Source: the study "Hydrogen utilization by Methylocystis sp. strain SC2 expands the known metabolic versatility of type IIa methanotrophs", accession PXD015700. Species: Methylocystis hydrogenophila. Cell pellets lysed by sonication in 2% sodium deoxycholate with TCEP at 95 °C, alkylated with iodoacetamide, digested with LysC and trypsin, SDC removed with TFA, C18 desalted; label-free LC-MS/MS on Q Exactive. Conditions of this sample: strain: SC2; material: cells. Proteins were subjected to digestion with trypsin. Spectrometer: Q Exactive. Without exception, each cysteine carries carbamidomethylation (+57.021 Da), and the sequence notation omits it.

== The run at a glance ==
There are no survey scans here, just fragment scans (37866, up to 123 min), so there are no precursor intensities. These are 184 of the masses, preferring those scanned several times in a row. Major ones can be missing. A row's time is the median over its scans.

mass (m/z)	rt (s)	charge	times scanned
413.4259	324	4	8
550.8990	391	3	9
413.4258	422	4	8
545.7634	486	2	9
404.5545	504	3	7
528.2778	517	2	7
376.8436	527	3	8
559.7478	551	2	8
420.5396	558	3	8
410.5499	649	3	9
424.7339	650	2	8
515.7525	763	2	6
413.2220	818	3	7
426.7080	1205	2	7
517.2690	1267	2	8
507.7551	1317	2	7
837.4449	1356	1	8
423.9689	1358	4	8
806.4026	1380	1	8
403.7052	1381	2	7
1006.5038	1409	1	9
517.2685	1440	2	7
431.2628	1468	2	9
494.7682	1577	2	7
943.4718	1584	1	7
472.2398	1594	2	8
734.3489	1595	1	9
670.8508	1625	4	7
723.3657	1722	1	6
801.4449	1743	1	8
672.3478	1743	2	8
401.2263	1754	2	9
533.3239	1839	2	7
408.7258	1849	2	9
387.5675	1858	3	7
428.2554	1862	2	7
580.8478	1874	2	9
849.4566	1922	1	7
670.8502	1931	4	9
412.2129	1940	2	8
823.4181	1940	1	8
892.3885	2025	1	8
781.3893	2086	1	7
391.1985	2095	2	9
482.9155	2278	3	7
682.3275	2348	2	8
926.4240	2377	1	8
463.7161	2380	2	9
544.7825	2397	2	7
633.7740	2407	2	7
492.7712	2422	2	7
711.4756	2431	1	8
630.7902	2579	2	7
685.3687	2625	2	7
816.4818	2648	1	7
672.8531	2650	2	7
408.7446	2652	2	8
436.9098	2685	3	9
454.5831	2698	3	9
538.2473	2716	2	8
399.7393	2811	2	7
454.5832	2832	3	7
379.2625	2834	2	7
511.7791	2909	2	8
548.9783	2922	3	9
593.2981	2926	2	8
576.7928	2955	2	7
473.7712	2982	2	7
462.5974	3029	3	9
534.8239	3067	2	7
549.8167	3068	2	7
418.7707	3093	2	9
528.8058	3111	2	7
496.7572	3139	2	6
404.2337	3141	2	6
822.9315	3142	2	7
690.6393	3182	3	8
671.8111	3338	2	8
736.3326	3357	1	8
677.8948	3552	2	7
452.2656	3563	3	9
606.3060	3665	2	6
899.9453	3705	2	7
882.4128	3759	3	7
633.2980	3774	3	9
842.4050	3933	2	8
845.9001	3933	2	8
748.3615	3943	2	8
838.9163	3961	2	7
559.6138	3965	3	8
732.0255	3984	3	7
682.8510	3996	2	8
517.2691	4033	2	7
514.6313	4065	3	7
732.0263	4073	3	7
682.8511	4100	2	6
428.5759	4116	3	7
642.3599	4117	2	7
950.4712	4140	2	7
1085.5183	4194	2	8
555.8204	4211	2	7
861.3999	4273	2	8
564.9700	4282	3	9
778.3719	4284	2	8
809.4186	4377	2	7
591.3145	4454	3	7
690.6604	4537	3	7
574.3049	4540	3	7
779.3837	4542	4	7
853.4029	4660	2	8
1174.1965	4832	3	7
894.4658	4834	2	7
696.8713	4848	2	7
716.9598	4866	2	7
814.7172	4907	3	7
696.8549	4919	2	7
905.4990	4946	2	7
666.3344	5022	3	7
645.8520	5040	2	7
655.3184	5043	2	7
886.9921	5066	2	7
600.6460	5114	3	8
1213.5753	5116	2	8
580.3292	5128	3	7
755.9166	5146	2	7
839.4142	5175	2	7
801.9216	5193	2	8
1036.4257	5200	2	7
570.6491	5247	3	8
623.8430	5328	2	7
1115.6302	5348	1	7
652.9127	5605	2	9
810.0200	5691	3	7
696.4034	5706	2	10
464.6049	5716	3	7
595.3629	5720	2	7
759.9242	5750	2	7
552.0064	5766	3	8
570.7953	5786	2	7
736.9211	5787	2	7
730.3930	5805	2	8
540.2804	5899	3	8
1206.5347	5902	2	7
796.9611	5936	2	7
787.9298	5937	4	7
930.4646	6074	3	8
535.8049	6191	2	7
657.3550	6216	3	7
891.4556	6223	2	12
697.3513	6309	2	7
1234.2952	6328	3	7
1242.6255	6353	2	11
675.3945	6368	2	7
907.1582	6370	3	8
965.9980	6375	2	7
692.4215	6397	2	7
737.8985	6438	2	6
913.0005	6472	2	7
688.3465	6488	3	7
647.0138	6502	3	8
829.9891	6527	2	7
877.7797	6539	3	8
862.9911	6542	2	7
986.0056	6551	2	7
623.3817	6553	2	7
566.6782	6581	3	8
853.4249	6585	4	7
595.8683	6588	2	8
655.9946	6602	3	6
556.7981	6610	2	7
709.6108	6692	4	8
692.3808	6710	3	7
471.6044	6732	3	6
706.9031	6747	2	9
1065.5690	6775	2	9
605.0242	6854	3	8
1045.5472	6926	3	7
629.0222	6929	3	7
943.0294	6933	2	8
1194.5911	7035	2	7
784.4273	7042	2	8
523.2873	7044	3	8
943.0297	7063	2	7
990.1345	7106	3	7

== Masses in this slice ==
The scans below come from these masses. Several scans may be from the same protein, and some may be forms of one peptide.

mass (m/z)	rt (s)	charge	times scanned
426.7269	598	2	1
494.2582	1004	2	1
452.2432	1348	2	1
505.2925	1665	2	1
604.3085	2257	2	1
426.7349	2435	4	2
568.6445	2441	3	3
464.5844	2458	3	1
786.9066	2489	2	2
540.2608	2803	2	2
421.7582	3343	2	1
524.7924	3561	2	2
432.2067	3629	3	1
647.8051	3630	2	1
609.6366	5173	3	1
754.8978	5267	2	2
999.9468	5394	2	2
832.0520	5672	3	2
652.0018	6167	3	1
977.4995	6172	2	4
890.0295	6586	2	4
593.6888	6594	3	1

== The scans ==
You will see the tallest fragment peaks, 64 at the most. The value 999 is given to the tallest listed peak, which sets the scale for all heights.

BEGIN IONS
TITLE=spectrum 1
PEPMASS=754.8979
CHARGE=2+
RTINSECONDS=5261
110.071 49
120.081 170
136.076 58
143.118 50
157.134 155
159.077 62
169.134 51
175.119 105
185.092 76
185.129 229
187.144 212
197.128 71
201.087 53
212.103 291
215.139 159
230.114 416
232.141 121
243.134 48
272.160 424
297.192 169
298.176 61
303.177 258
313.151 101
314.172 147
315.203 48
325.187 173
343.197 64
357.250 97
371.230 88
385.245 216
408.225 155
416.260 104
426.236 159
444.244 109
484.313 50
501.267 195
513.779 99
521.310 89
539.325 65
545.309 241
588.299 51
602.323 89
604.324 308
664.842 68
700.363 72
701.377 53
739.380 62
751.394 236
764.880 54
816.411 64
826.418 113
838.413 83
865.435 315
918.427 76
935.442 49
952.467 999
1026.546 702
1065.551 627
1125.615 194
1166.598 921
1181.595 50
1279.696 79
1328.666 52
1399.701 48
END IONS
Best candidate: GATITLSNFGMIAGR
Probability correct: 99%
Source protein: Dihydrolipoamide acetyltransferase component of pyruvate dehydrogenase complex (EHO51_11150, A0A3G8M813, Methylocystis rosea)
Ion assignments: 175.119 y1; 232.141 y2; 303.177 y3; 416.260 y4; 604.324 y6; 751.394 y7; 865.435 y8; 952.467 y9; 1065.551 y10; 1166.598 y11; 230.114 b3; 343.197 b4; 444.244 b5; 935.442 y9-NH3; 212.103 b3-H2O; 325.187 b4-H2O; 426.236 b5-H2O; 315.203 a4; 157.134 int IA-CO; 185.129 int IA; 187.144 int TI-CO; 197.128 int TI-H2O; 215.139 int TI; 120.081 immonium F
Likely interfering peptide: SALIVPIDLSPQEK [z=2] - 159.077 b2; 272.160 b3; 385.245 b4; 484.313 b5; 501.267 y4; 588.299 y5; 816.411 y7; 1026.546 y9; 1125.615 y10

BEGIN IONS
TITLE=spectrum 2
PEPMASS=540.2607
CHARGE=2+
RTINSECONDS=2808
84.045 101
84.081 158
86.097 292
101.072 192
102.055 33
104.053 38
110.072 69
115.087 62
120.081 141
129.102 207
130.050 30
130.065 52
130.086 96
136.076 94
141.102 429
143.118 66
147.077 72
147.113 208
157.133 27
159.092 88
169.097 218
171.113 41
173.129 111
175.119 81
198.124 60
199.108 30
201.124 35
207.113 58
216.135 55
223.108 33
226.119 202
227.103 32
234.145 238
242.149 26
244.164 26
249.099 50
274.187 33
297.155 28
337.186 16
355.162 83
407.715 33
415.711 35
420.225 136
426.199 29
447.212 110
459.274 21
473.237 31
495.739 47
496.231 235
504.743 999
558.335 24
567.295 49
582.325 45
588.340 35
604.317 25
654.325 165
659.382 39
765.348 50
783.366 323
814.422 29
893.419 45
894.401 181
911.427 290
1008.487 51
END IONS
Best candidate: APQESFWSK
Probability correct: 99%
Source protein: Probable acid stress chaperone HdeA (hdeA, A0A3G8MA77, Methylocystis rosea)
Ion assignments: 147.113 y1; 234.145 y2; 420.225 y3; 567.295 y4; 654.325 y5; 783.366 y6; 911.427 y7; 1008.487 y8; 504.743 y8 2+; 169.097 b2; 297.155 b3; 426.199 b4; 129.102 y1-H2O; 130.086 y1-NH3; 216.135 y2-H2O; 893.419 y7-H2O; 894.401 y7-NH3; 447.212 y7-H2O 2+; 495.739 y8-H2O 2+; 496.231 y8-NH3 2+; 141.102 a2; 198.124 int PQ-CO; 226.119 int PQ; 355.162 int PQE; 84.045 immonium E-H2O; 84.081 immonium K-NH3; 101.072 immonium Q; 102.055 immonium E; 120.081 immonium F; 159.092 immonium W

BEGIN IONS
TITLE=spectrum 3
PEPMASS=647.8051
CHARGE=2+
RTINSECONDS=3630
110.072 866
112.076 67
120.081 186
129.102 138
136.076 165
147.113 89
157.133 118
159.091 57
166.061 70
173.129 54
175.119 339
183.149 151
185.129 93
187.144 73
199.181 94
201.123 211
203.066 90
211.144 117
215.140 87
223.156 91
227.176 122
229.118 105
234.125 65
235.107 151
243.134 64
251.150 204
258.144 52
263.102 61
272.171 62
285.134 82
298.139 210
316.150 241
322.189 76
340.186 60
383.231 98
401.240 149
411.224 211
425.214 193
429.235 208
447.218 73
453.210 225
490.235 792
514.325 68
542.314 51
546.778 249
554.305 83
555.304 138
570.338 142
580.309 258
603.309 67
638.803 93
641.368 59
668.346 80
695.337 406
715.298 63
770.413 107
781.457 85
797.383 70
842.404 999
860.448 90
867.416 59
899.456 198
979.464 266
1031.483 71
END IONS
Best candidate: SDLHFDLYER
Probability correct: 99%
Source protein: DUF3772 domain-containing protein (F7D13_13405, A0ABX6ELQ3, Methylocystis rosea)
Ion assignments: 175.119 y1; 580.309 y4; 695.337 y5; 842.404 y6; 979.464 y7; 490.235 y7 2+; 546.778 y8 2+; 203.066 b2; 316.150 b3; 453.210 b4; 715.298 b6; 298.139 b3-H2O; 425.214 a4; 638.803 prec-H2O 2+; 201.123 int DL-CO; 223.156 int LH-CO; 229.118 int DL; 235.107 int FD-CO; 251.150 int LH; 263.102 int FD; 285.134 int HF; 110.072 immonium H; 120.081 immonium F; 136.076 immonium Y

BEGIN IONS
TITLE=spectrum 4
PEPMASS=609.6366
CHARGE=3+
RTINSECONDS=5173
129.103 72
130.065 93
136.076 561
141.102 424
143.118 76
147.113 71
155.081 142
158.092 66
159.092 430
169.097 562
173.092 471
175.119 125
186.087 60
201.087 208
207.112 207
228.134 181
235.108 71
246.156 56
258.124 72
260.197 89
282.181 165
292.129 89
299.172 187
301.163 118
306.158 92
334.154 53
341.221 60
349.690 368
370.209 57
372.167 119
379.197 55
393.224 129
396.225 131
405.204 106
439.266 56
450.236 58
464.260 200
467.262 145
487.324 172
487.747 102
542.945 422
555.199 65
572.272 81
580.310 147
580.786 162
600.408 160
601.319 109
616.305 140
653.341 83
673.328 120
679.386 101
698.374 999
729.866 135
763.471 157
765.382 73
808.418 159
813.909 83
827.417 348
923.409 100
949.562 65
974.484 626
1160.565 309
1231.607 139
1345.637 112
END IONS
Best candidate: AEPALNAWFEPHAFAR
Probability correct: 99%
Source protein: Dihydrolipoamide acetyltransferase component of pyruvate dehydrogenase complex (EHO51_11150, A0A3G8M813, Methylocystis rosea)
Ion assignments: 175.119 y1; 246.156 y2; 393.224 y3; 464.260 y4; 601.319 y5; 301.163 y5 2+; 698.374 y6; 349.690 y6 2+; 827.417 y7; 974.484 y8; 487.747 y8 2+; 1160.565 y9; 580.786 y9 2+; 1231.607 y10; 616.305 y10 2+; 1345.637 y11; 673.328 y11 2+; 729.866 y12 2+; 765.382 y13 2+; 813.909 y14 2+; 542.945 y14 3+; 201.087 b2; 158.092 y1-NH3; 405.204 y7-H2O 2+; 572.272 y9-NH3 2+; 173.092 a2; 141.102 int PA-CO; 169.097 int PA; 186.087 int NA; 228.134 int LN; 258.124 int AW; 282.181 int PAL; 299.172 int ALN; 306.158 int PHA; 334.154 int WF; 370.209 int ALNA; 372.167 int NAW; 396.225 int PALN; 467.262 int PALNA; 653.341 int PALNAW; 159.092 immonium W

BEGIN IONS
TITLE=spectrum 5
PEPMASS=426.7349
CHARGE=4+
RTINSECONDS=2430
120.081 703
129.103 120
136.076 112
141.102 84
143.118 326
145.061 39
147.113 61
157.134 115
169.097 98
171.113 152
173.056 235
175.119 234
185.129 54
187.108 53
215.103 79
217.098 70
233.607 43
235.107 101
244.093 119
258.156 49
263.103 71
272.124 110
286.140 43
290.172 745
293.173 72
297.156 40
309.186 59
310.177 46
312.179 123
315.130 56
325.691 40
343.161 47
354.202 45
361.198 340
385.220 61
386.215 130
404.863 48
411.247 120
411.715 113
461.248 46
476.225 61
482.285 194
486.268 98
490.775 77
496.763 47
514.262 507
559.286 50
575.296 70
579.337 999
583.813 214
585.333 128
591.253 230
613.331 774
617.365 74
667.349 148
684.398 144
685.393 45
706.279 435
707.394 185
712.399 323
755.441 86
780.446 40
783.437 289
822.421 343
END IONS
Best candidate: IRDEVVAVDGAPAVHR
Probability correct: 99%
Source protein: Dihydrolipoamide acetyltransferase component of pyruvate dehydrogenase complex (EHO51_11150, A0A3G8M813, Methylocystis rosea)
Ion assignments: 175.119 y1; 312.179 y2; 411.247 y3; 482.285 y4; 579.337 y5; 290.172 y5 2+; 325.691 y6 2+; 707.394 y7; 354.202 y7 2+; 822.421 y8; 411.715 y8 2+; 461.248 y9 2+; 496.763 y10 2+; 385.220 b3; 514.262 b4; 613.331 b5; 712.399 b6; 783.437 b7; 486.268 a4; 585.333 a5; 755.441 a7; 141.102 int AP-CO; 143.118 int VA-CO; 145.061 int DG-CO; 169.097 int AP; 171.113 int VA; 173.056 int DG; 187.108 int VD-CO; 215.103 int VD; 244.093 int DGA; 272.124 int VDG; 286.140 int AVD; 297.156 int GAPA; 343.161 int AVDG

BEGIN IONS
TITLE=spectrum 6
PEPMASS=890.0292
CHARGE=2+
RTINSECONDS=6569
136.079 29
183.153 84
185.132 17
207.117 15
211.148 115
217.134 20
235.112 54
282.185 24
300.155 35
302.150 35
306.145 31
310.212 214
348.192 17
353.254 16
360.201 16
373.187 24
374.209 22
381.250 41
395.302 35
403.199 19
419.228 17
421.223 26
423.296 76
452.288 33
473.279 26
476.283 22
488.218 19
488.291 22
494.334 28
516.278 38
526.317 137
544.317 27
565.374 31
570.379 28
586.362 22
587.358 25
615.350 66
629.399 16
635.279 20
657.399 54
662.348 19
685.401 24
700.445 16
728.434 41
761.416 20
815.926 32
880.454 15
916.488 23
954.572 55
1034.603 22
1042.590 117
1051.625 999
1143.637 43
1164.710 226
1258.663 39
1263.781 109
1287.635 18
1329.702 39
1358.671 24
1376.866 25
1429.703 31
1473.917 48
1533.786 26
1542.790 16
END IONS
Best candidate: YAAPIVLPPTVAILGAGR
Probability correct: 99%
Source protein: Dihydrolipoamide acetyltransferase component of pyruvate dehydrogenase complex (EHO51_11150, A0A3G8M813, Methylocystis rosea)
Ion assignments: 360.201 y4; 473.279 y5; 586.362 y6; 657.399 y7; 954.572 y10; 1051.625 y11; 526.317 y11 2+; 1164.710 y12; 1263.781 y13; 1376.866 y14; 1473.917 y15; 306.145 b3; 403.199 b4; 516.278 b5; 615.350 b6; 728.434 b7; 1034.603 y11-NH3; 587.358 a6; 310.212 int PIV; 381.250 int APIV; 423.296 int PIVL
Likely interfering peptide: FPGFADTPALVADLTSR [z=2] - 302.150 b3; 476.283 y4; 635.279 b6; 662.348 y6; 761.416 y7; 1042.590 y10; 1143.637 y11; 1258.663 y12; 1329.702 y13; 1533.786 y15

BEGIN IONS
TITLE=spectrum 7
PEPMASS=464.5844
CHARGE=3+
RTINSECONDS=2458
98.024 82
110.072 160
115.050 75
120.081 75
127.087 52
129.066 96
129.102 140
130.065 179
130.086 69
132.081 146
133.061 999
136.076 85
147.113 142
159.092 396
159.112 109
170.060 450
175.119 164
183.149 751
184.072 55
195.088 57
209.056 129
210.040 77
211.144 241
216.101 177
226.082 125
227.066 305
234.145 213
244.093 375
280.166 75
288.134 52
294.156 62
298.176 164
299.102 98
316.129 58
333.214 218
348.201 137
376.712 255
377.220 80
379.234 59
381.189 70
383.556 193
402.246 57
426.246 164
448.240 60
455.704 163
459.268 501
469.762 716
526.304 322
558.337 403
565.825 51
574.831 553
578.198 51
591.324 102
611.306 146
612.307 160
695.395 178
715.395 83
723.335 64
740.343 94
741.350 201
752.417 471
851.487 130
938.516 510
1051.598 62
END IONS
Best candidate: DQPISVGHVGGAVR
Probability correct: 99%
Source protein: Dihydrolipoamide acetyltransferase component of pyruvate dehydrogenase complex (EHO51_11150, A0A3G8M813, Methylocystis rosea)
Ion assignments: 175.119 y1; 402.246 y4; 459.268 y5; 558.337 y6; 695.395 y7; 348.201 y7 2+; 752.417 y8; 376.712 y8 2+; 851.487 y9; 426.246 y9 2+; 938.516 y10; 469.762 y10 2+; 1051.598 y11; 526.304 y11 2+; 574.831 y12 2+; 383.556 y12 3+; 244.093 b2; 565.825 y12-H2O 2+; 226.082 b2-H2O; 227.066 b2-NH3; 216.101 a2; 115.050 int GG; 129.066 int GA; 183.149 int PI-CO; 195.088 int GH; 211.144 int PI; 280.166 int PIS-H2O; 294.156 int VGH; 298.176 int PIS; 381.189 int SVGH; 591.324 int PISVGH; 110.072 immonium H
Likely interfering peptide: WEYDVSK [z=2] - 147.113 y1; 234.145 y2; 316.129 b2; 333.214 y3; 448.240 y4; 611.306 y5; 740.343 y6

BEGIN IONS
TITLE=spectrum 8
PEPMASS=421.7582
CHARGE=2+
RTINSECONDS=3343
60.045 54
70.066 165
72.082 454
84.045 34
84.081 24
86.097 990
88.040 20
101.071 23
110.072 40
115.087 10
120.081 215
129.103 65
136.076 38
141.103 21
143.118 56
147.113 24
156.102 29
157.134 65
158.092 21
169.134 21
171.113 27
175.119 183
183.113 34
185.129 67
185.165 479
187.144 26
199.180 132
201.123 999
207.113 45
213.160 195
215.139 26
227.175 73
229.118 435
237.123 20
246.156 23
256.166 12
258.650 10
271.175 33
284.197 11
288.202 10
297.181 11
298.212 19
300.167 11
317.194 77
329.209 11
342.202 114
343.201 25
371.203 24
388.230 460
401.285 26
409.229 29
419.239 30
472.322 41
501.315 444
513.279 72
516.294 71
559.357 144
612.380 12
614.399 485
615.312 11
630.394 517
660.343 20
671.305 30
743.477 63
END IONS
Best candidate: DILLAAAR
Probability correct: 99%
Source protein: DUF3772 domain-containing protein (F7D13_13405, A0ABX6ELQ3, Methylocystis rosea)
Ion assignments: 175.119 y1; 246.156 y2; 317.194 y3; 388.230 y4; 501.315 y5; 614.399 y6; 229.118 b2; 342.202 b3; 158.092 y1-NH3; 300.167 y3-NH3; 371.203 y4-NH3; 88.040 a1; 201.123 a2; 157.134 int LA-CO; 185.129 int LA; 199.180 int IL-CO; 227.175 int IL; 256.166 int LAA; 298.212 int LLA; 86.097 immonium L/I

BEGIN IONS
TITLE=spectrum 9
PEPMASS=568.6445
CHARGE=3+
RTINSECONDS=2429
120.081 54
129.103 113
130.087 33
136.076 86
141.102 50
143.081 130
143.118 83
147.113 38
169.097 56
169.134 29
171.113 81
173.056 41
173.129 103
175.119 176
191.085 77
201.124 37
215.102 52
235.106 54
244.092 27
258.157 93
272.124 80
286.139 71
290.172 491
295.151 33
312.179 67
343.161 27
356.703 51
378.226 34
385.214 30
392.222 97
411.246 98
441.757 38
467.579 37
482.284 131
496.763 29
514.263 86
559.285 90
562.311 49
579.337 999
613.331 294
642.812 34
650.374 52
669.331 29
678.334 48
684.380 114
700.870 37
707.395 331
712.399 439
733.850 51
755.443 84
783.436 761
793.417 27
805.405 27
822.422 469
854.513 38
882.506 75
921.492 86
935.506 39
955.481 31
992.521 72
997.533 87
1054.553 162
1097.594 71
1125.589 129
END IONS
Same neutral mass as scan 5, in a different charge state and at about the same time. Shared peaks include scan 5's y2, y3, y4, y5, y5 2+, y7, y8 and y10 2+.
Best candidate: IRDEVVAVDGAPAVHR
Probability correct: 99%
Source protein: Dihydrolipoamide acetyltransferase component of pyruvate dehydrogenase complex (EHO51_11150, A0A3G8M813, Methylocystis rosea)
Ion assignments: 175.119 y1; 312.179 y2; 411.246 y3; 482.284 y4; 579.337 y5; 290.172 y5 2+; 650.374 y6; 707.395 y7; 822.422 y8; 921.492 y9; 992.521 y10; 496.763 y10 2+; 514.263 b4; 613.331 b5; 712.399 b6; 356.703 b6 2+; 783.436 b7; 392.222 b7 2+; 882.506 b8; 441.757 b8 2+; 997.533 b9; 1054.553 b10; 1125.589 b11; 295.151 y2-NH3; 562.311 y5-NH3; 755.443 a7; 854.513 a8; 1097.594 a11; 141.102 int AP-CO; 143.118 int VA-CO; 169.097 int AP; 171.113 int VA; 173.056 int DG; 215.102 int VD; 244.092 int DGA; 272.124 int VDG; 286.139 int AVD; 343.161 int AVDG

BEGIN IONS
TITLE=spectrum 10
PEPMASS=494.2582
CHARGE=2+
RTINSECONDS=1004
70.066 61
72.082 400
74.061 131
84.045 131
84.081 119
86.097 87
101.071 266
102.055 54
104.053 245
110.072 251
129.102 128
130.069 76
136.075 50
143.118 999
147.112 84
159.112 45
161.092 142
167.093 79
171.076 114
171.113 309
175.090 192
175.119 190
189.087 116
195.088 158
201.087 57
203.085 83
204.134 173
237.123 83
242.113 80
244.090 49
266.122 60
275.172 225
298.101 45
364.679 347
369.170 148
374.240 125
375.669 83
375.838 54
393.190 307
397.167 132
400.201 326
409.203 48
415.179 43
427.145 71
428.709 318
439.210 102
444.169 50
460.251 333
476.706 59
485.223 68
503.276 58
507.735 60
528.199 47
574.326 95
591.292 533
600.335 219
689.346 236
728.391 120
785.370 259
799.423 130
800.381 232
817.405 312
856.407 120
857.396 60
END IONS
Best candidate: AVQDAEVAGK
Probability correct: 99%
Source protein: Corrinoid adenosyltransferase (cobO, A0A3G8M976, Methylocystis rosea)
Ion assignments: 147.112 y1; 204.134 y2; 275.172 y3; 374.240 y4; 689.346 y7; 817.405 y8; 409.203 y8 2+; 171.113 b2; 129.102 y1-H2O; 800.381 y8-NH3; 400.201 y8-H2O 2+; 143.118 a2; 415.179 int DAEV; 72.082 immonium V; 84.045 immonium E-H2O; 84.081 immonium K-NH3; 101.071 immonium Q; 102.055 immonium E

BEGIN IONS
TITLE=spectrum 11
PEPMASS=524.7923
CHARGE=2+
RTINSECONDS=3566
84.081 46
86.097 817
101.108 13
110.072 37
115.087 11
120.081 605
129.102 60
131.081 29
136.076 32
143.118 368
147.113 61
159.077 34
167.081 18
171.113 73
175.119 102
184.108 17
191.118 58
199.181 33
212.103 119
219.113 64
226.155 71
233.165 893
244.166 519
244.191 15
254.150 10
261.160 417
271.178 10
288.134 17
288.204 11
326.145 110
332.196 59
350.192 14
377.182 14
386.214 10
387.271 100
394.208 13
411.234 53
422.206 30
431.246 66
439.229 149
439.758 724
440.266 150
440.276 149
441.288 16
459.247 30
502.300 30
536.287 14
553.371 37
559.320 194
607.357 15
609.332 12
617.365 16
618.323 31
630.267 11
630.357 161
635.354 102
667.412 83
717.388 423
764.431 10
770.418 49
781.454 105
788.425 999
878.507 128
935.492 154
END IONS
Best candidate: LFASAGDVIR
Probability correct: 99%
Source protein: Dihydrolipoamide acetyltransferase component of pyruvate dehydrogenase complex (EHO51_11150, A0A3G8M813, Methylocystis rosea)
Ion assignments: 175.119 y1; 288.204 y2; 387.271 y3; 502.300 y4; 559.320 y5; 630.357 y6; 717.388 y7; 788.425 y8; 935.492 y9; 261.160 b2; 332.196 b3; 271.178 y2-NH3; 350.192 y7-H2O 2+; 770.418 y8-H2O; 459.247 y9-H2O 2+; 233.165 a2; 131.081 int AS-CO; 159.077 int AS; 191.118 int FA-CO; 219.113 int FA; 377.182 int FASA; 86.097 immonium L/I; 120.081 immonium F

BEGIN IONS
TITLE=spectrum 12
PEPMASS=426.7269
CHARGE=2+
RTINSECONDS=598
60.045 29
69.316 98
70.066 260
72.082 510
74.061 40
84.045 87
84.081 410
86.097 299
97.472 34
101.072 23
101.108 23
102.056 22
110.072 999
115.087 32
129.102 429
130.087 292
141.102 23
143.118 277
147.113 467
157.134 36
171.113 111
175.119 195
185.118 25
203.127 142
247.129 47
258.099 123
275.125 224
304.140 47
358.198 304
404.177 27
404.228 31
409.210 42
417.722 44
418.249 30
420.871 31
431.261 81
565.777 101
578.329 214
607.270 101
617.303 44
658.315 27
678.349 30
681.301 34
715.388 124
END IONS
Best candidate: HHFGAGVK
Probability correct: 95%
Source protein: Corrinoid adenosyltransferase (cobO, A0A3G8M976, Methylocystis rosea)
Ion assignments: 147.113 y1; 431.261 y5; 578.329 y6; 715.388 y7; 358.198 y7 2+; 275.125 b2; 607.270 b6; 304.140 b6 2+; 129.102 y1-H2O; 130.087 y1-NH3; 247.129 a2; 417.722 prec-H2O 2+; 72.082 immonium V; 84.081 immonium K-NH3; 101.108 immonium K; 110.072 immonium H

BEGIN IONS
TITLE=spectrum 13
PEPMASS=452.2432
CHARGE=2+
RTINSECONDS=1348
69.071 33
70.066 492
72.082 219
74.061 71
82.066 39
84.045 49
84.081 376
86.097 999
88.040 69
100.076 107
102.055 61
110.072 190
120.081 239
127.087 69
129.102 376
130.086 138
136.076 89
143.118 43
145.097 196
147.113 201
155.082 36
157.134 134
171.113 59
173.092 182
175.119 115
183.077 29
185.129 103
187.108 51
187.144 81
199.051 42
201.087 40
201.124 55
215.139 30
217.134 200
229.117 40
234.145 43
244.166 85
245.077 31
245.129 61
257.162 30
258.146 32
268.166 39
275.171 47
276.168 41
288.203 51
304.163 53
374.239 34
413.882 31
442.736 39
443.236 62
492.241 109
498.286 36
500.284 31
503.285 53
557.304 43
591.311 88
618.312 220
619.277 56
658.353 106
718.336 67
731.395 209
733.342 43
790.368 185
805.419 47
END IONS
Best candidate: ATLDEVQK
Probability correct: 99%
Source protein: DUF3772 domain-containing protein (F7D13_13405, A0ABX6ELQ3, Methylocystis rosea)
Ion assignments: 147.113 y1; 275.171 y2; 374.239 y3; 503.285 y4; 618.312 y5; 731.395 y6; 173.092 b2; 129.102 y1-H2O; 130.086 y1-NH3; 257.162 y2-H2O; 258.146 y2-NH3; 155.082 b2-H2O; 268.166 b3-H2O; 145.097 a2; 443.236 prec-H2O 2+; 72.082 immonium V; 74.061 immonium T; 84.045 immonium E-H2O; 84.081 immonium K-NH3; 86.097 immonium L/I; 88.040 immonium D; 102.055 immonium E

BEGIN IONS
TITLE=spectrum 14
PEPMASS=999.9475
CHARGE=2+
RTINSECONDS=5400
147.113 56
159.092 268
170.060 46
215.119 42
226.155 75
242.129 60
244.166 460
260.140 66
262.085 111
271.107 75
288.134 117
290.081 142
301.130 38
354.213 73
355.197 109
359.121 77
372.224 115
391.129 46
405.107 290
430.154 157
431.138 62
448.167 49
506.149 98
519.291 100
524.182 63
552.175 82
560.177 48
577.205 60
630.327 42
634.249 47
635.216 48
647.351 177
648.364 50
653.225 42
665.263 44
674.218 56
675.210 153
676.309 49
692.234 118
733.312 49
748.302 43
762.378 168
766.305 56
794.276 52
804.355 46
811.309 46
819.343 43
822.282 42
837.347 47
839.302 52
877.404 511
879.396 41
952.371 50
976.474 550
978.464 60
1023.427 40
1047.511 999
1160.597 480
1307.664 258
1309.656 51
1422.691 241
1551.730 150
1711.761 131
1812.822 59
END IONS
Best candidate: WTCEDFLAVDDQFQPK
Probability correct: 99%
Source protein: Probable acid stress chaperone HdeA (hdeA, A0A3G8MA77, Methylocystis rosea)
Ion assignments: 147.113 y1; 244.166 y2; 372.224 y3; 519.291 y4; 647.351 y5; 762.378 y6; 877.404 y7; 976.474 y8; 1047.511 y9; 1160.597 y10; 1307.664 y11; 1422.691 y12; 1551.730 y13; 1711.761 y14; 1812.822 y15; 288.134 b2; 448.167 b3; 577.205 b4; 692.234 b5; 839.302 b6; 1023.427 b8; 226.155 y2-H2O; 354.213 y3-H2O; 355.197 y3-NH3; 630.327 y5-NH3; 430.154 b3-H2O; 674.218 b5-H2O; 260.140 a2; 811.309 a6; 262.085 int TC; 290.081 int CE; 359.121 int DDQ; 391.129 int TCE; 405.107 int CED; 552.175 int CEDF; 159.092 immonium W

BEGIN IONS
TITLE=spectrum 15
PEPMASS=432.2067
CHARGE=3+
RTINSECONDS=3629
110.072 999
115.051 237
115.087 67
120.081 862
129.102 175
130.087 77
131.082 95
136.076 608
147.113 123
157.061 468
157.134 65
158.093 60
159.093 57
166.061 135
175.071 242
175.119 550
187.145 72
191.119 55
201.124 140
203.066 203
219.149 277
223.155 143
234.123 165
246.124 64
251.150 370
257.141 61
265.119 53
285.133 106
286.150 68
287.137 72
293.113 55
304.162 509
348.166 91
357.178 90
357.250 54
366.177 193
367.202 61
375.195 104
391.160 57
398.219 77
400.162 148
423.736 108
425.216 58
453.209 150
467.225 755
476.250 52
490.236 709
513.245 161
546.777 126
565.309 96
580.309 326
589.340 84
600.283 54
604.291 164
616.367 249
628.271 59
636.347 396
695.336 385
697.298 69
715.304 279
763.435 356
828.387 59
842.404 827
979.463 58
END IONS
The same neutral mass as scan 3, at another charge and at about the same time. Shared peaks include that scan's b6, y1, y4, y5, y6, y7, y7 2+ and y8 2+.
Best candidate: SDLHFDLYER
Probability correct: 99%
Source protein: DUF3772 domain-containing protein (F7D13_13405, A0ABX6ELQ3, Methylocystis rosea)
Ion assignments: 175.119 y1; 304.162 y2; 467.225 y3; 580.309 y4; 695.336 y5; 842.404 y6; 979.463 y7; 490.236 y7 2+; 546.777 y8 2+; 604.291 y9 2+; 203.066 b2; 453.209 b4; 600.283 b5; 715.304 b6; 828.387 b7; 158.093 y1-NH3; 286.150 y2-H2O; 287.137 y2-NH3; 697.298 b6-H2O; 175.071 a2; 425.216 a4; 223.155 int LH-CO; 251.150 int LH; 257.141 int HF-CO; 265.119 int YE-CO; 285.133 int HF; 293.113 int YE; 366.177 int DLH; 398.219 int LHF; 400.162 int HFD; 513.245 int DLHF; 110.072 immonium H; 120.081 immonium F; 136.076 immonium Y

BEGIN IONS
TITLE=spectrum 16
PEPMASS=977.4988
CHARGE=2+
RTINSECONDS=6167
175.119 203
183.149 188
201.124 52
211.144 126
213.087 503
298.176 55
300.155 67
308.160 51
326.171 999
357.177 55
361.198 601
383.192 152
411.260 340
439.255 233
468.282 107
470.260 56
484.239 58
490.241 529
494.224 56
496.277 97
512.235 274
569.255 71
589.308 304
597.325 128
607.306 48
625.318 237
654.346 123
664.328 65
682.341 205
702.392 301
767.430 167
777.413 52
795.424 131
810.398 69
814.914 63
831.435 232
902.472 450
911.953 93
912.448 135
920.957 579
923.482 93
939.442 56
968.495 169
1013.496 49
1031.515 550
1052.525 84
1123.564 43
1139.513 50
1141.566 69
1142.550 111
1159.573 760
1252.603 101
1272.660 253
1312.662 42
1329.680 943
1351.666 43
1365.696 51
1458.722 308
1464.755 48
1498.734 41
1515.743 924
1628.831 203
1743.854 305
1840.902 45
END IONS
Best candidate: LPDLGEGLQEAELVEWR
Probability correct: 99%
Source protein: Dihydrolipoamide acetyltransferase component of pyruvate dehydrogenase complex (EHO51_11150, A0A3G8M813, Methylocystis rosea)
Ion assignments: 175.119 y1; 361.198 y2; 490.241 y3; 589.308 y4; 702.392 y5; 831.435 y6; 902.472 y7; 1031.515 y8; 1159.573 y9; 1272.660 y10; 1329.680 y11; 1458.722 y12; 1515.743 y13; 1628.831 y14; 814.914 y14 2+; 1743.854 y15; 1840.902 y16; 920.957 y16 2+; 211.144 b2; 326.171 b3; 439.255 b4; 496.277 b5; 625.318 b6; 682.341 b7; 795.424 b8; 923.482 b9; 1052.525 b10; 1123.564 b11; 1252.603 b12; 1365.696 b13; 1464.755 b14; 1013.496 y8-H2O; 1141.566 y9-H2O; 1142.550 y9-NH3; 1312.662 y11-NH3; 911.953 y16-H2O 2+; 912.448 y16-NH3 2+; 308.160 b3-H2O; 607.306 b6-H2O; 664.328 b7-H2O; 777.413 b8-H2O; 183.149 a2; 298.176 a3; 411.260 a4; 468.282 a5; 597.325 a6; 654.346 a7; 767.430 a8; 968.495 prec-H2O 2+; 213.087 int PD; 300.155 int LGE; 357.177 int LGEG; 383.192 int PDLG; 512.235 int PDLGE; 569.255 int PDLGEG

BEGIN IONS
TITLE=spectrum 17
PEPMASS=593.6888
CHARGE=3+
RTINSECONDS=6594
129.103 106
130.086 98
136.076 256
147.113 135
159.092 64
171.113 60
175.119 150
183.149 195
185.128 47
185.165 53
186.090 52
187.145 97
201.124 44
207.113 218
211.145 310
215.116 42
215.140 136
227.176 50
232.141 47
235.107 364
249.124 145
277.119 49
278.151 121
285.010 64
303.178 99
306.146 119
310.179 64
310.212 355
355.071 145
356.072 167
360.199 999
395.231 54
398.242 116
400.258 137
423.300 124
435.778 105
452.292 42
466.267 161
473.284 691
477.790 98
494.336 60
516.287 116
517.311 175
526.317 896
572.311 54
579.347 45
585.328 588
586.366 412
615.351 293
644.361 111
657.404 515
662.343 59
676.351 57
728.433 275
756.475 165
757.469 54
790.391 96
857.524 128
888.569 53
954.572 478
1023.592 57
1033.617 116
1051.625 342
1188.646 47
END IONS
Same neutral mass as scan 6, in a different charge state and at about the same time. The peaks in common include scan 6's b7, y4, y5, y6, y7, y10, y11 and y11 2+.
Best candidate: YAAPIVLPPTVAILGAGR
Probability correct: 99%
Source protein: Dihydrolipoamide acetyltransferase component of pyruvate dehydrogenase complex (EHO51_11150, A0A3G8M813, Methylocystis rosea)
Ion assignments: 175.119 y1; 232.141 y2; 303.178 y3; 360.199 y4; 473.284 y5; 586.366 y6; 657.404 y7; 756.475 y8; 857.524 y9; 954.572 y10; 477.790 y10 2+; 1051.625 y11; 526.317 y11 2+; 235.107 b2; 306.146 b3; 516.287 b5; 615.351 b6; 728.433 b7; 1023.592 b10; 215.116 y2-NH3; 1033.617 y11-H2O; 517.311 y11-H2O 2+; 207.113 a2; 278.151 a3; 171.113 int VA; 183.149 int PI-CO; 185.128 int AI; 201.124 int TV; 211.145 int PI; 227.176 int IL; 310.212 int PIV; 395.231 int PPTV; 423.300 int PIVL; 466.267 int PPTVA; 579.347 int PPTVAI; 136.076 immonium Y

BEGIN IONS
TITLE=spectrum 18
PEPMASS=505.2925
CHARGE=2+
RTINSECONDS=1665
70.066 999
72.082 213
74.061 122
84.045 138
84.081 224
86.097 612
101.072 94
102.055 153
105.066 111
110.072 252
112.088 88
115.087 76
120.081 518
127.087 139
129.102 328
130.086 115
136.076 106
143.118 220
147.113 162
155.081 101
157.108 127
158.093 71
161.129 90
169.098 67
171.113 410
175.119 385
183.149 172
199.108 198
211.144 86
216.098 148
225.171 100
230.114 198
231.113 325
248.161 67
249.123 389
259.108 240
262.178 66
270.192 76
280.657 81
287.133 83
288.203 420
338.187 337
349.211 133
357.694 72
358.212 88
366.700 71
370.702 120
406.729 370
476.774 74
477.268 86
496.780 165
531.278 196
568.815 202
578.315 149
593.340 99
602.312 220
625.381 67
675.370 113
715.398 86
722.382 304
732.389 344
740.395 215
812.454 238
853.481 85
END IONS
Best candidate: RIPPEELR
Probability correct: 95%
Source protein: Dihydrolipoamide acetyltransferase component of pyruvate dehydrogenase complex (EHO51_11150, A0A3G8M813, Methylocystis rosea)
Ion assignments: 175.119 y1; 288.203 y2; 740.395 y6; 370.702 y6 2+; 853.481 y7; 270.192 b2; 593.340 b5; 722.382 b6; 157.108 y1-H2O; 158.093 y1-NH3; 496.780 prec-NH3 2+; 70.066 immonium P; 84.045 immonium E-H2O; 86.097 immonium L/I; 102.055 immonium E; 112.088 immonium R-NH3

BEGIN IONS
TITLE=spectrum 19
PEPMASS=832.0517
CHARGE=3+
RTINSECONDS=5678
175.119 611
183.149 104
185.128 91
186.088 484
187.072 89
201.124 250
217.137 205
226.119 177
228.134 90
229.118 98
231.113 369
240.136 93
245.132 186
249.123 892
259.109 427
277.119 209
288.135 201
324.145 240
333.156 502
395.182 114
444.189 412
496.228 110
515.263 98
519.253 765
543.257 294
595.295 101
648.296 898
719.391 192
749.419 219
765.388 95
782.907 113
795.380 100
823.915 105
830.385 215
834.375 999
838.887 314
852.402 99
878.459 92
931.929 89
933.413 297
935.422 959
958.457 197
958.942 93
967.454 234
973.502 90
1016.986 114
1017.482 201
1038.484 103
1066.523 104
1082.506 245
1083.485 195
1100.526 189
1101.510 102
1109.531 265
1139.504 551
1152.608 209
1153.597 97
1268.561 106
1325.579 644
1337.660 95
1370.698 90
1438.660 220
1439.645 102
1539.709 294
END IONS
Best candidate: EFGQVAWHTLGEGFTWETQDR
Probability correct: 99%
Source protein: Corrinoid adenosyltransferase (cobO, A0A3G8M976, Methylocystis rosea)
Ion assignments: 175.119 y1; 519.253 y4; 648.296 y5; 834.375 y6; 935.422 y7; 1139.504 y9; 1268.561 y10; 1325.579 y11; 1438.660 y12; 1539.709 y13; 838.887 y14 2+; 931.929 y15 2+; 967.454 y16 2+; 1016.986 y17 2+; 277.119 b2; 958.942 y16-NH3 2+; 259.109 b2-H2O; 444.189 b4-H2O; 543.257 b5-H2O; 1038.484 b9-H2O; 249.123 a2; 186.088 int GQ; 187.072 int GE; 228.134 int QV; 288.135 int TW; 324.145 int WH; 333.156 int FGQ; 395.182 int AWH; 496.228 int AWHT; 1017.482 y17 2+ M+1

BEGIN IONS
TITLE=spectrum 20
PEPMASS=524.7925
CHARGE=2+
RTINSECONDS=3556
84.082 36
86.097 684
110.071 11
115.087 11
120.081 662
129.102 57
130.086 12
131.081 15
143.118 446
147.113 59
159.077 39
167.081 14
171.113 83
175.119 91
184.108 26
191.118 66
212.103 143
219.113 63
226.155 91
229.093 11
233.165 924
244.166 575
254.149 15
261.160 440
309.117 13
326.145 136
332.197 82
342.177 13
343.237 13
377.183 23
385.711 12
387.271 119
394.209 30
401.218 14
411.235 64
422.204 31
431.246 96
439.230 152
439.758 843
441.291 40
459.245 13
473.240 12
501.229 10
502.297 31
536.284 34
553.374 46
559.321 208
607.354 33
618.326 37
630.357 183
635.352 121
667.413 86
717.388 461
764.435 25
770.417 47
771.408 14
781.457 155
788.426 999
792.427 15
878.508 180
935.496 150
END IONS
The same precursor as scan 11 and at about the same time. Recurring here: scan 11's y1, y3, y4, y5, y6, y7, y8 and y9.
Best candidate: LFASAGDVIR
Probability correct: 99%
Source protein: Dihydrolipoamide acetyltransferase component of pyruvate dehydrogenase complex (EHO51_11150, A0A3G8M813, Methylocystis rosea)
Ion assignments: 175.119 y1; 387.271 y3; 502.297 y4; 559.321 y5; 630.357 y6; 717.388 y7; 788.426 y8; 935.496 y9; 261.160 b2; 332.197 b3; 770.417 y8-H2O; 385.711 y8-H2O 2+; 459.245 y9-H2O 2+; 401.218 b4-H2O; 233.165 a2; 131.081 int AS-CO; 159.077 int AS; 191.118 int FA-CO; 219.113 int FA; 377.183 int FASA; 86.097 immonium L/I; 120.081 immonium F

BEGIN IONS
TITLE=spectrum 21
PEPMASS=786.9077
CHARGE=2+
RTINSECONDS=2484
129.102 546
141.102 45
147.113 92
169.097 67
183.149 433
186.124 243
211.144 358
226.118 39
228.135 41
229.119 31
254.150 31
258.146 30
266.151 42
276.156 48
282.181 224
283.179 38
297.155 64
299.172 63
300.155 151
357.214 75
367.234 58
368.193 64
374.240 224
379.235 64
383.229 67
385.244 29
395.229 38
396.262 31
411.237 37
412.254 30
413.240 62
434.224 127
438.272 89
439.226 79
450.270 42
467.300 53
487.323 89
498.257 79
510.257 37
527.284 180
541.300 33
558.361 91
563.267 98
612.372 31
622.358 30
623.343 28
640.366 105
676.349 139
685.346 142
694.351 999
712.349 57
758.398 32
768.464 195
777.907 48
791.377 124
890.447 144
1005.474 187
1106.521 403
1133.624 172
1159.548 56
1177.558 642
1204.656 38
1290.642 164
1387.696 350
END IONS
Best candidate: GKPLATDVDIEGTEK
Probability correct: 99%
Source protein: Probable acid stress chaperone HdeA (hdeA, A0A3G8MA77, Methylocystis rosea)
Ion assignments: 147.113 y1; 276.156 y2; 434.224 y4; 563.267 y5; 676.349 y6; 791.377 y7; 890.447 y8; 1005.474 y9; 1106.521 y10; 1177.558 y11; 1290.642 y12; 1387.696 y13; 694.351 y13 2+; 758.398 y14 2+; 186.124 b2; 283.179 b3; 396.262 b4; 467.300 b5; 129.102 y1-H2O; 258.146 y2-H2O; 1159.548 y11-H2O; 685.346 y13-H2O 2+; 169.097 b2-NH3; 266.151 b3-NH3; 379.235 b4-NH3; 450.270 b5-NH3; 777.907 prec-H2O 2+; 183.149 int PL-CO; 211.144 int PL; 229.119 int DI; 282.181 int PLA; 300.155 int IEG; 383.229 int PLAT; 498.257 int PLATD

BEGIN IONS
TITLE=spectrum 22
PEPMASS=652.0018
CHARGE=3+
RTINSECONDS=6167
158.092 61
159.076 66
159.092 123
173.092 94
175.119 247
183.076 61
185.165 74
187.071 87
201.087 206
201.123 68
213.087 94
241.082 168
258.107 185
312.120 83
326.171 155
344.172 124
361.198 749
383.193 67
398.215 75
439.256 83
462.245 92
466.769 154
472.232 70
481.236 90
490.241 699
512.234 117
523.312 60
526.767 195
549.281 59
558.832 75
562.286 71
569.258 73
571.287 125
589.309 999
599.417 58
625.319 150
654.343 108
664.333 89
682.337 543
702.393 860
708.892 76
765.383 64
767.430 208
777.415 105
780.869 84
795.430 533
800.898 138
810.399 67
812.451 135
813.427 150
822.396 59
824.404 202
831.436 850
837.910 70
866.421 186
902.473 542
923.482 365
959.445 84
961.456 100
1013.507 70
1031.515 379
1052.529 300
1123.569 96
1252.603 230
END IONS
The same neutral mass as scan 16, at another charge and at about the same time. The peaks in common include scan 16's y1, y2, y3, y4, y5, y6, y7 and y8.
Best candidate: LPDLGEGLQEAELVEWR
Probability correct: 80%
Alternative assignments: PLDLGEGLQEAELVEWR [15%]
The order of two neighbouring residues is in doubt.
Source protein: Dihydrolipoamide acetyltransferase component of pyruvate dehydrogenase complex (EHO51_11150, A0A3G8M813, Methylocystis rosea), if the peptide is right
Ion assignments (best match): 175.119 y1; 361.198 y2; 490.241 y3; 589.309 y4; 702.393 y5; 831.436 y6; 902.473 y7; 1031.515 y8; 326.171 b3; 439.256 b4; 625.319 b6; 682.337 b7; 795.430 b8; 923.482 b9; 1052.529 b10; 1123.569 b11; 1252.603 b12; 158.092 y1-NH3; 344.172 y2-NH3; 472.232 y3-H2O; 813.427 y6-H2O; 1013.507 y8-H2O; 571.287 y9-H2O 2+; 664.333 b7-H2O; 777.415 b8-H2O; 654.343 a7; 767.430 a8; 159.076 int GE-CO; 173.092 int EA-CO; 183.076 int EA-H2O; 187.071 int GE; 201.087 int EA; 213.087 int PD; 258.107 int QE; 383.193 int PDLG; 512.234 int PDLGE; 569.258 int PDLGEG; 159.092 immonium W

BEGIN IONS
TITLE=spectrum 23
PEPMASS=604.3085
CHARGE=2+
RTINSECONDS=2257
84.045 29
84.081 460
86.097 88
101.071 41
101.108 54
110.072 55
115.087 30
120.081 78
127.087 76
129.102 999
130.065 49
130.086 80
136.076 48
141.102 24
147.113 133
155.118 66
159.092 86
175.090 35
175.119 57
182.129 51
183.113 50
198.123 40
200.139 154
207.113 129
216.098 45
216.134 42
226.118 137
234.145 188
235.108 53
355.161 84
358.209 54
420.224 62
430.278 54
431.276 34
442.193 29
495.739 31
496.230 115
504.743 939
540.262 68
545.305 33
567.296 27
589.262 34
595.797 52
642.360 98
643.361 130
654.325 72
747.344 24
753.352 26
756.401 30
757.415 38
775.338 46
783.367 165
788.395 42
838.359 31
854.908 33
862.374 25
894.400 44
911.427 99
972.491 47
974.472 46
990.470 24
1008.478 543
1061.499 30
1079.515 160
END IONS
Compared with scan 2, the neutral mass is about 128.10 Da heavier. Recurring here: scan 2's y2, y3, y4, y5, y6, y7, y8 and y8 2+.
Best candidate: KAPQESFWSK
Probability correct: 99%
Source protein: Probable acid stress chaperone HdeA (hdeA, A0A3G8MA77, Methylocystis rosea)
Ion assignments: 147.113 y1; 234.145 y2; 420.224 y3; 567.296 y4; 654.325 y5; 783.367 y6; 911.427 y7; 1008.478 y8; 504.743 y8 2+; 1079.515 y9; 540.262 y9 2+; 200.139 b2; 788.395 b7; 974.472 b8; 1061.499 b9; 129.102 y1-H2O; 130.086 y1-NH3; 216.134 y2-H2O; 894.400 y7-NH3; 990.470 y8-H2O; 495.739 y8-H2O 2+; 496.230 y8-NH3 2+; 182.129 b2-H2O; 183.113 b2-NH3; 101.108 a1; 595.797 prec-NH3 2+; 198.123 int PQ-CO; 226.118 int PQ; 355.161 int PQE; 442.193 int PQES; 589.262 int PQESF; 775.338 int PQESFW; 84.045 immonium E-H2O; 84.081 immonium K-NH3; 101.071 immonium Q; 120.081 immonium F; 159.092 immonium W
Likely interfering peptide: SFSQNPDLAAR [z=2] - 175.119 y1; 235.108 b2; 430.278 y4; 545.305 y5; 642.360 y6; 756.401 y7

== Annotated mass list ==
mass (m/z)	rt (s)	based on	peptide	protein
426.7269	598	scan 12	HHFGAGVK	cobO
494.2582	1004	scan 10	AVQDAEVAGK	cobO
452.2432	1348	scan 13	ATLDEVQK	DUF3772 domain-containing protein (A0ABX6ELQ3)
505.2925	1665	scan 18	RIPPEELR	Dihydrolipoamide acetyltransferase component of pyruvate dehydrogenase complex (A0A3G8M813)
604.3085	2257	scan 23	KAPQESFWSK	hdeA
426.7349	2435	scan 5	IRDEVVAVDGAPAVHR	Dihydrolipoamide acetyltransferase component of pyruvate dehydrogenase complex (A0A3G8M813)
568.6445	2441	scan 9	IRDEVVAVDGAPAVHR	Dihydrolipoamide acetyltransferase component of pyruvate dehydrogenase complex (A0A3G8M813)
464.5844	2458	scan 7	DQPISVGHVGGAVR	Dihydrolipoamide acetyltransferase component of pyruvate dehydrogenase complex (A0A3G8M813)
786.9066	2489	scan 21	GKPLATDVDIEGTEK	hdeA
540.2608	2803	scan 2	APQESFWSK	hdeA
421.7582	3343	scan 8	DILLAAAR	DUF3772 domain-containing protein (A0ABX6ELQ3)
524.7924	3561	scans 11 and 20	LFASAGDVIR	Dihydrolipoamide acetyltransferase component of pyruvate dehydrogenase complex (A0A3G8M813)
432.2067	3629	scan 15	SDLHFDLYER	DUF3772 domain-containing protein (A0ABX6ELQ3)
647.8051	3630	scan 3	SDLHFDLYER	DUF3772 domain-containing protein (A0ABX6ELQ3)
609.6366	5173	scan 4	AEPALNAWFEPHAFAR	Dihydrolipoamide acetyltransferase component of pyruvate dehydrogenase complex (A0A3G8M813)
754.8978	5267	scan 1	GATITLSNFGMIAGR	Dihydrolipoamide acetyltransferase component of pyruvate dehydrogenase complex (A0A3G8M813)
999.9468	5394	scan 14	WTCEDFLAVDDQFQPK	hdeA
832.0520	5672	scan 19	EFGQVAWHTLGEGFTWETQDR	cobO
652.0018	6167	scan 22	LPDLGEGLQEAELVEWR (uncertain)	Dihydrolipoamide acetyltransferase component of pyruvate dehydrogenase complex (A0A3G8M813), if the peptide is right
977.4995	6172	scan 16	LPDLGEGLQEAELVEWR	Dihydrolipoamide acetyltransferase component of pyruvate dehydrogenase complex (A0A3G8M813)
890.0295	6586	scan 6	YAAPIVLPPTVAILGAGR	Dihydrolipoamide acetyltransferase component of pyruvate dehydrogenase complex (A0A3G8M813)
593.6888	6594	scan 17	YAAPIVLPPTVAILGAGR	Dihydrolipoamide acetyltransferase component of pyruvate dehydrogenase complex (A0A3G8M813)

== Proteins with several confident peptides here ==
- Scans 1, 4, 5, 6, 7, 9, 11, 16, 17, 18 and 20: 8 peptides of Dihydrolipoamide acetyltransferase component of pyruvate dehydrogenase complex (EHO51_11150, A0A3G8M813, Methylocystis rosea). These scans cover residues 6-22, 58-67, 98-111, 212-227 and 277-333 of its 366 residues. Scan 22 may belong here too.
- Scans 2, 14, 21 and 23: 4 peptides of Probable acid stress chaperone HdeA (hdeA, A0A3G8MA77, Methylocystis rosea). These scans cover residues 30-45, 57-71 and 82-91 of its 110 residues.
- Scans 3, 8, 13 and 15: 3 peptides of DUF3772 domain-containing protein (F7D13_13405, A0ABX6ELQ3, Methylocystis rosea). These scans cover residues 41-48, 761-768 and 810-819 of its 891 residues.
- Scans 10, 12 and 19: 3 peptides of Corrinoid adenosyltransferase (cobO, A0A3G8M976, Methylocystis rosea). These scans cover residues 19-28, 92-112 and 196-203 of its 210 residues.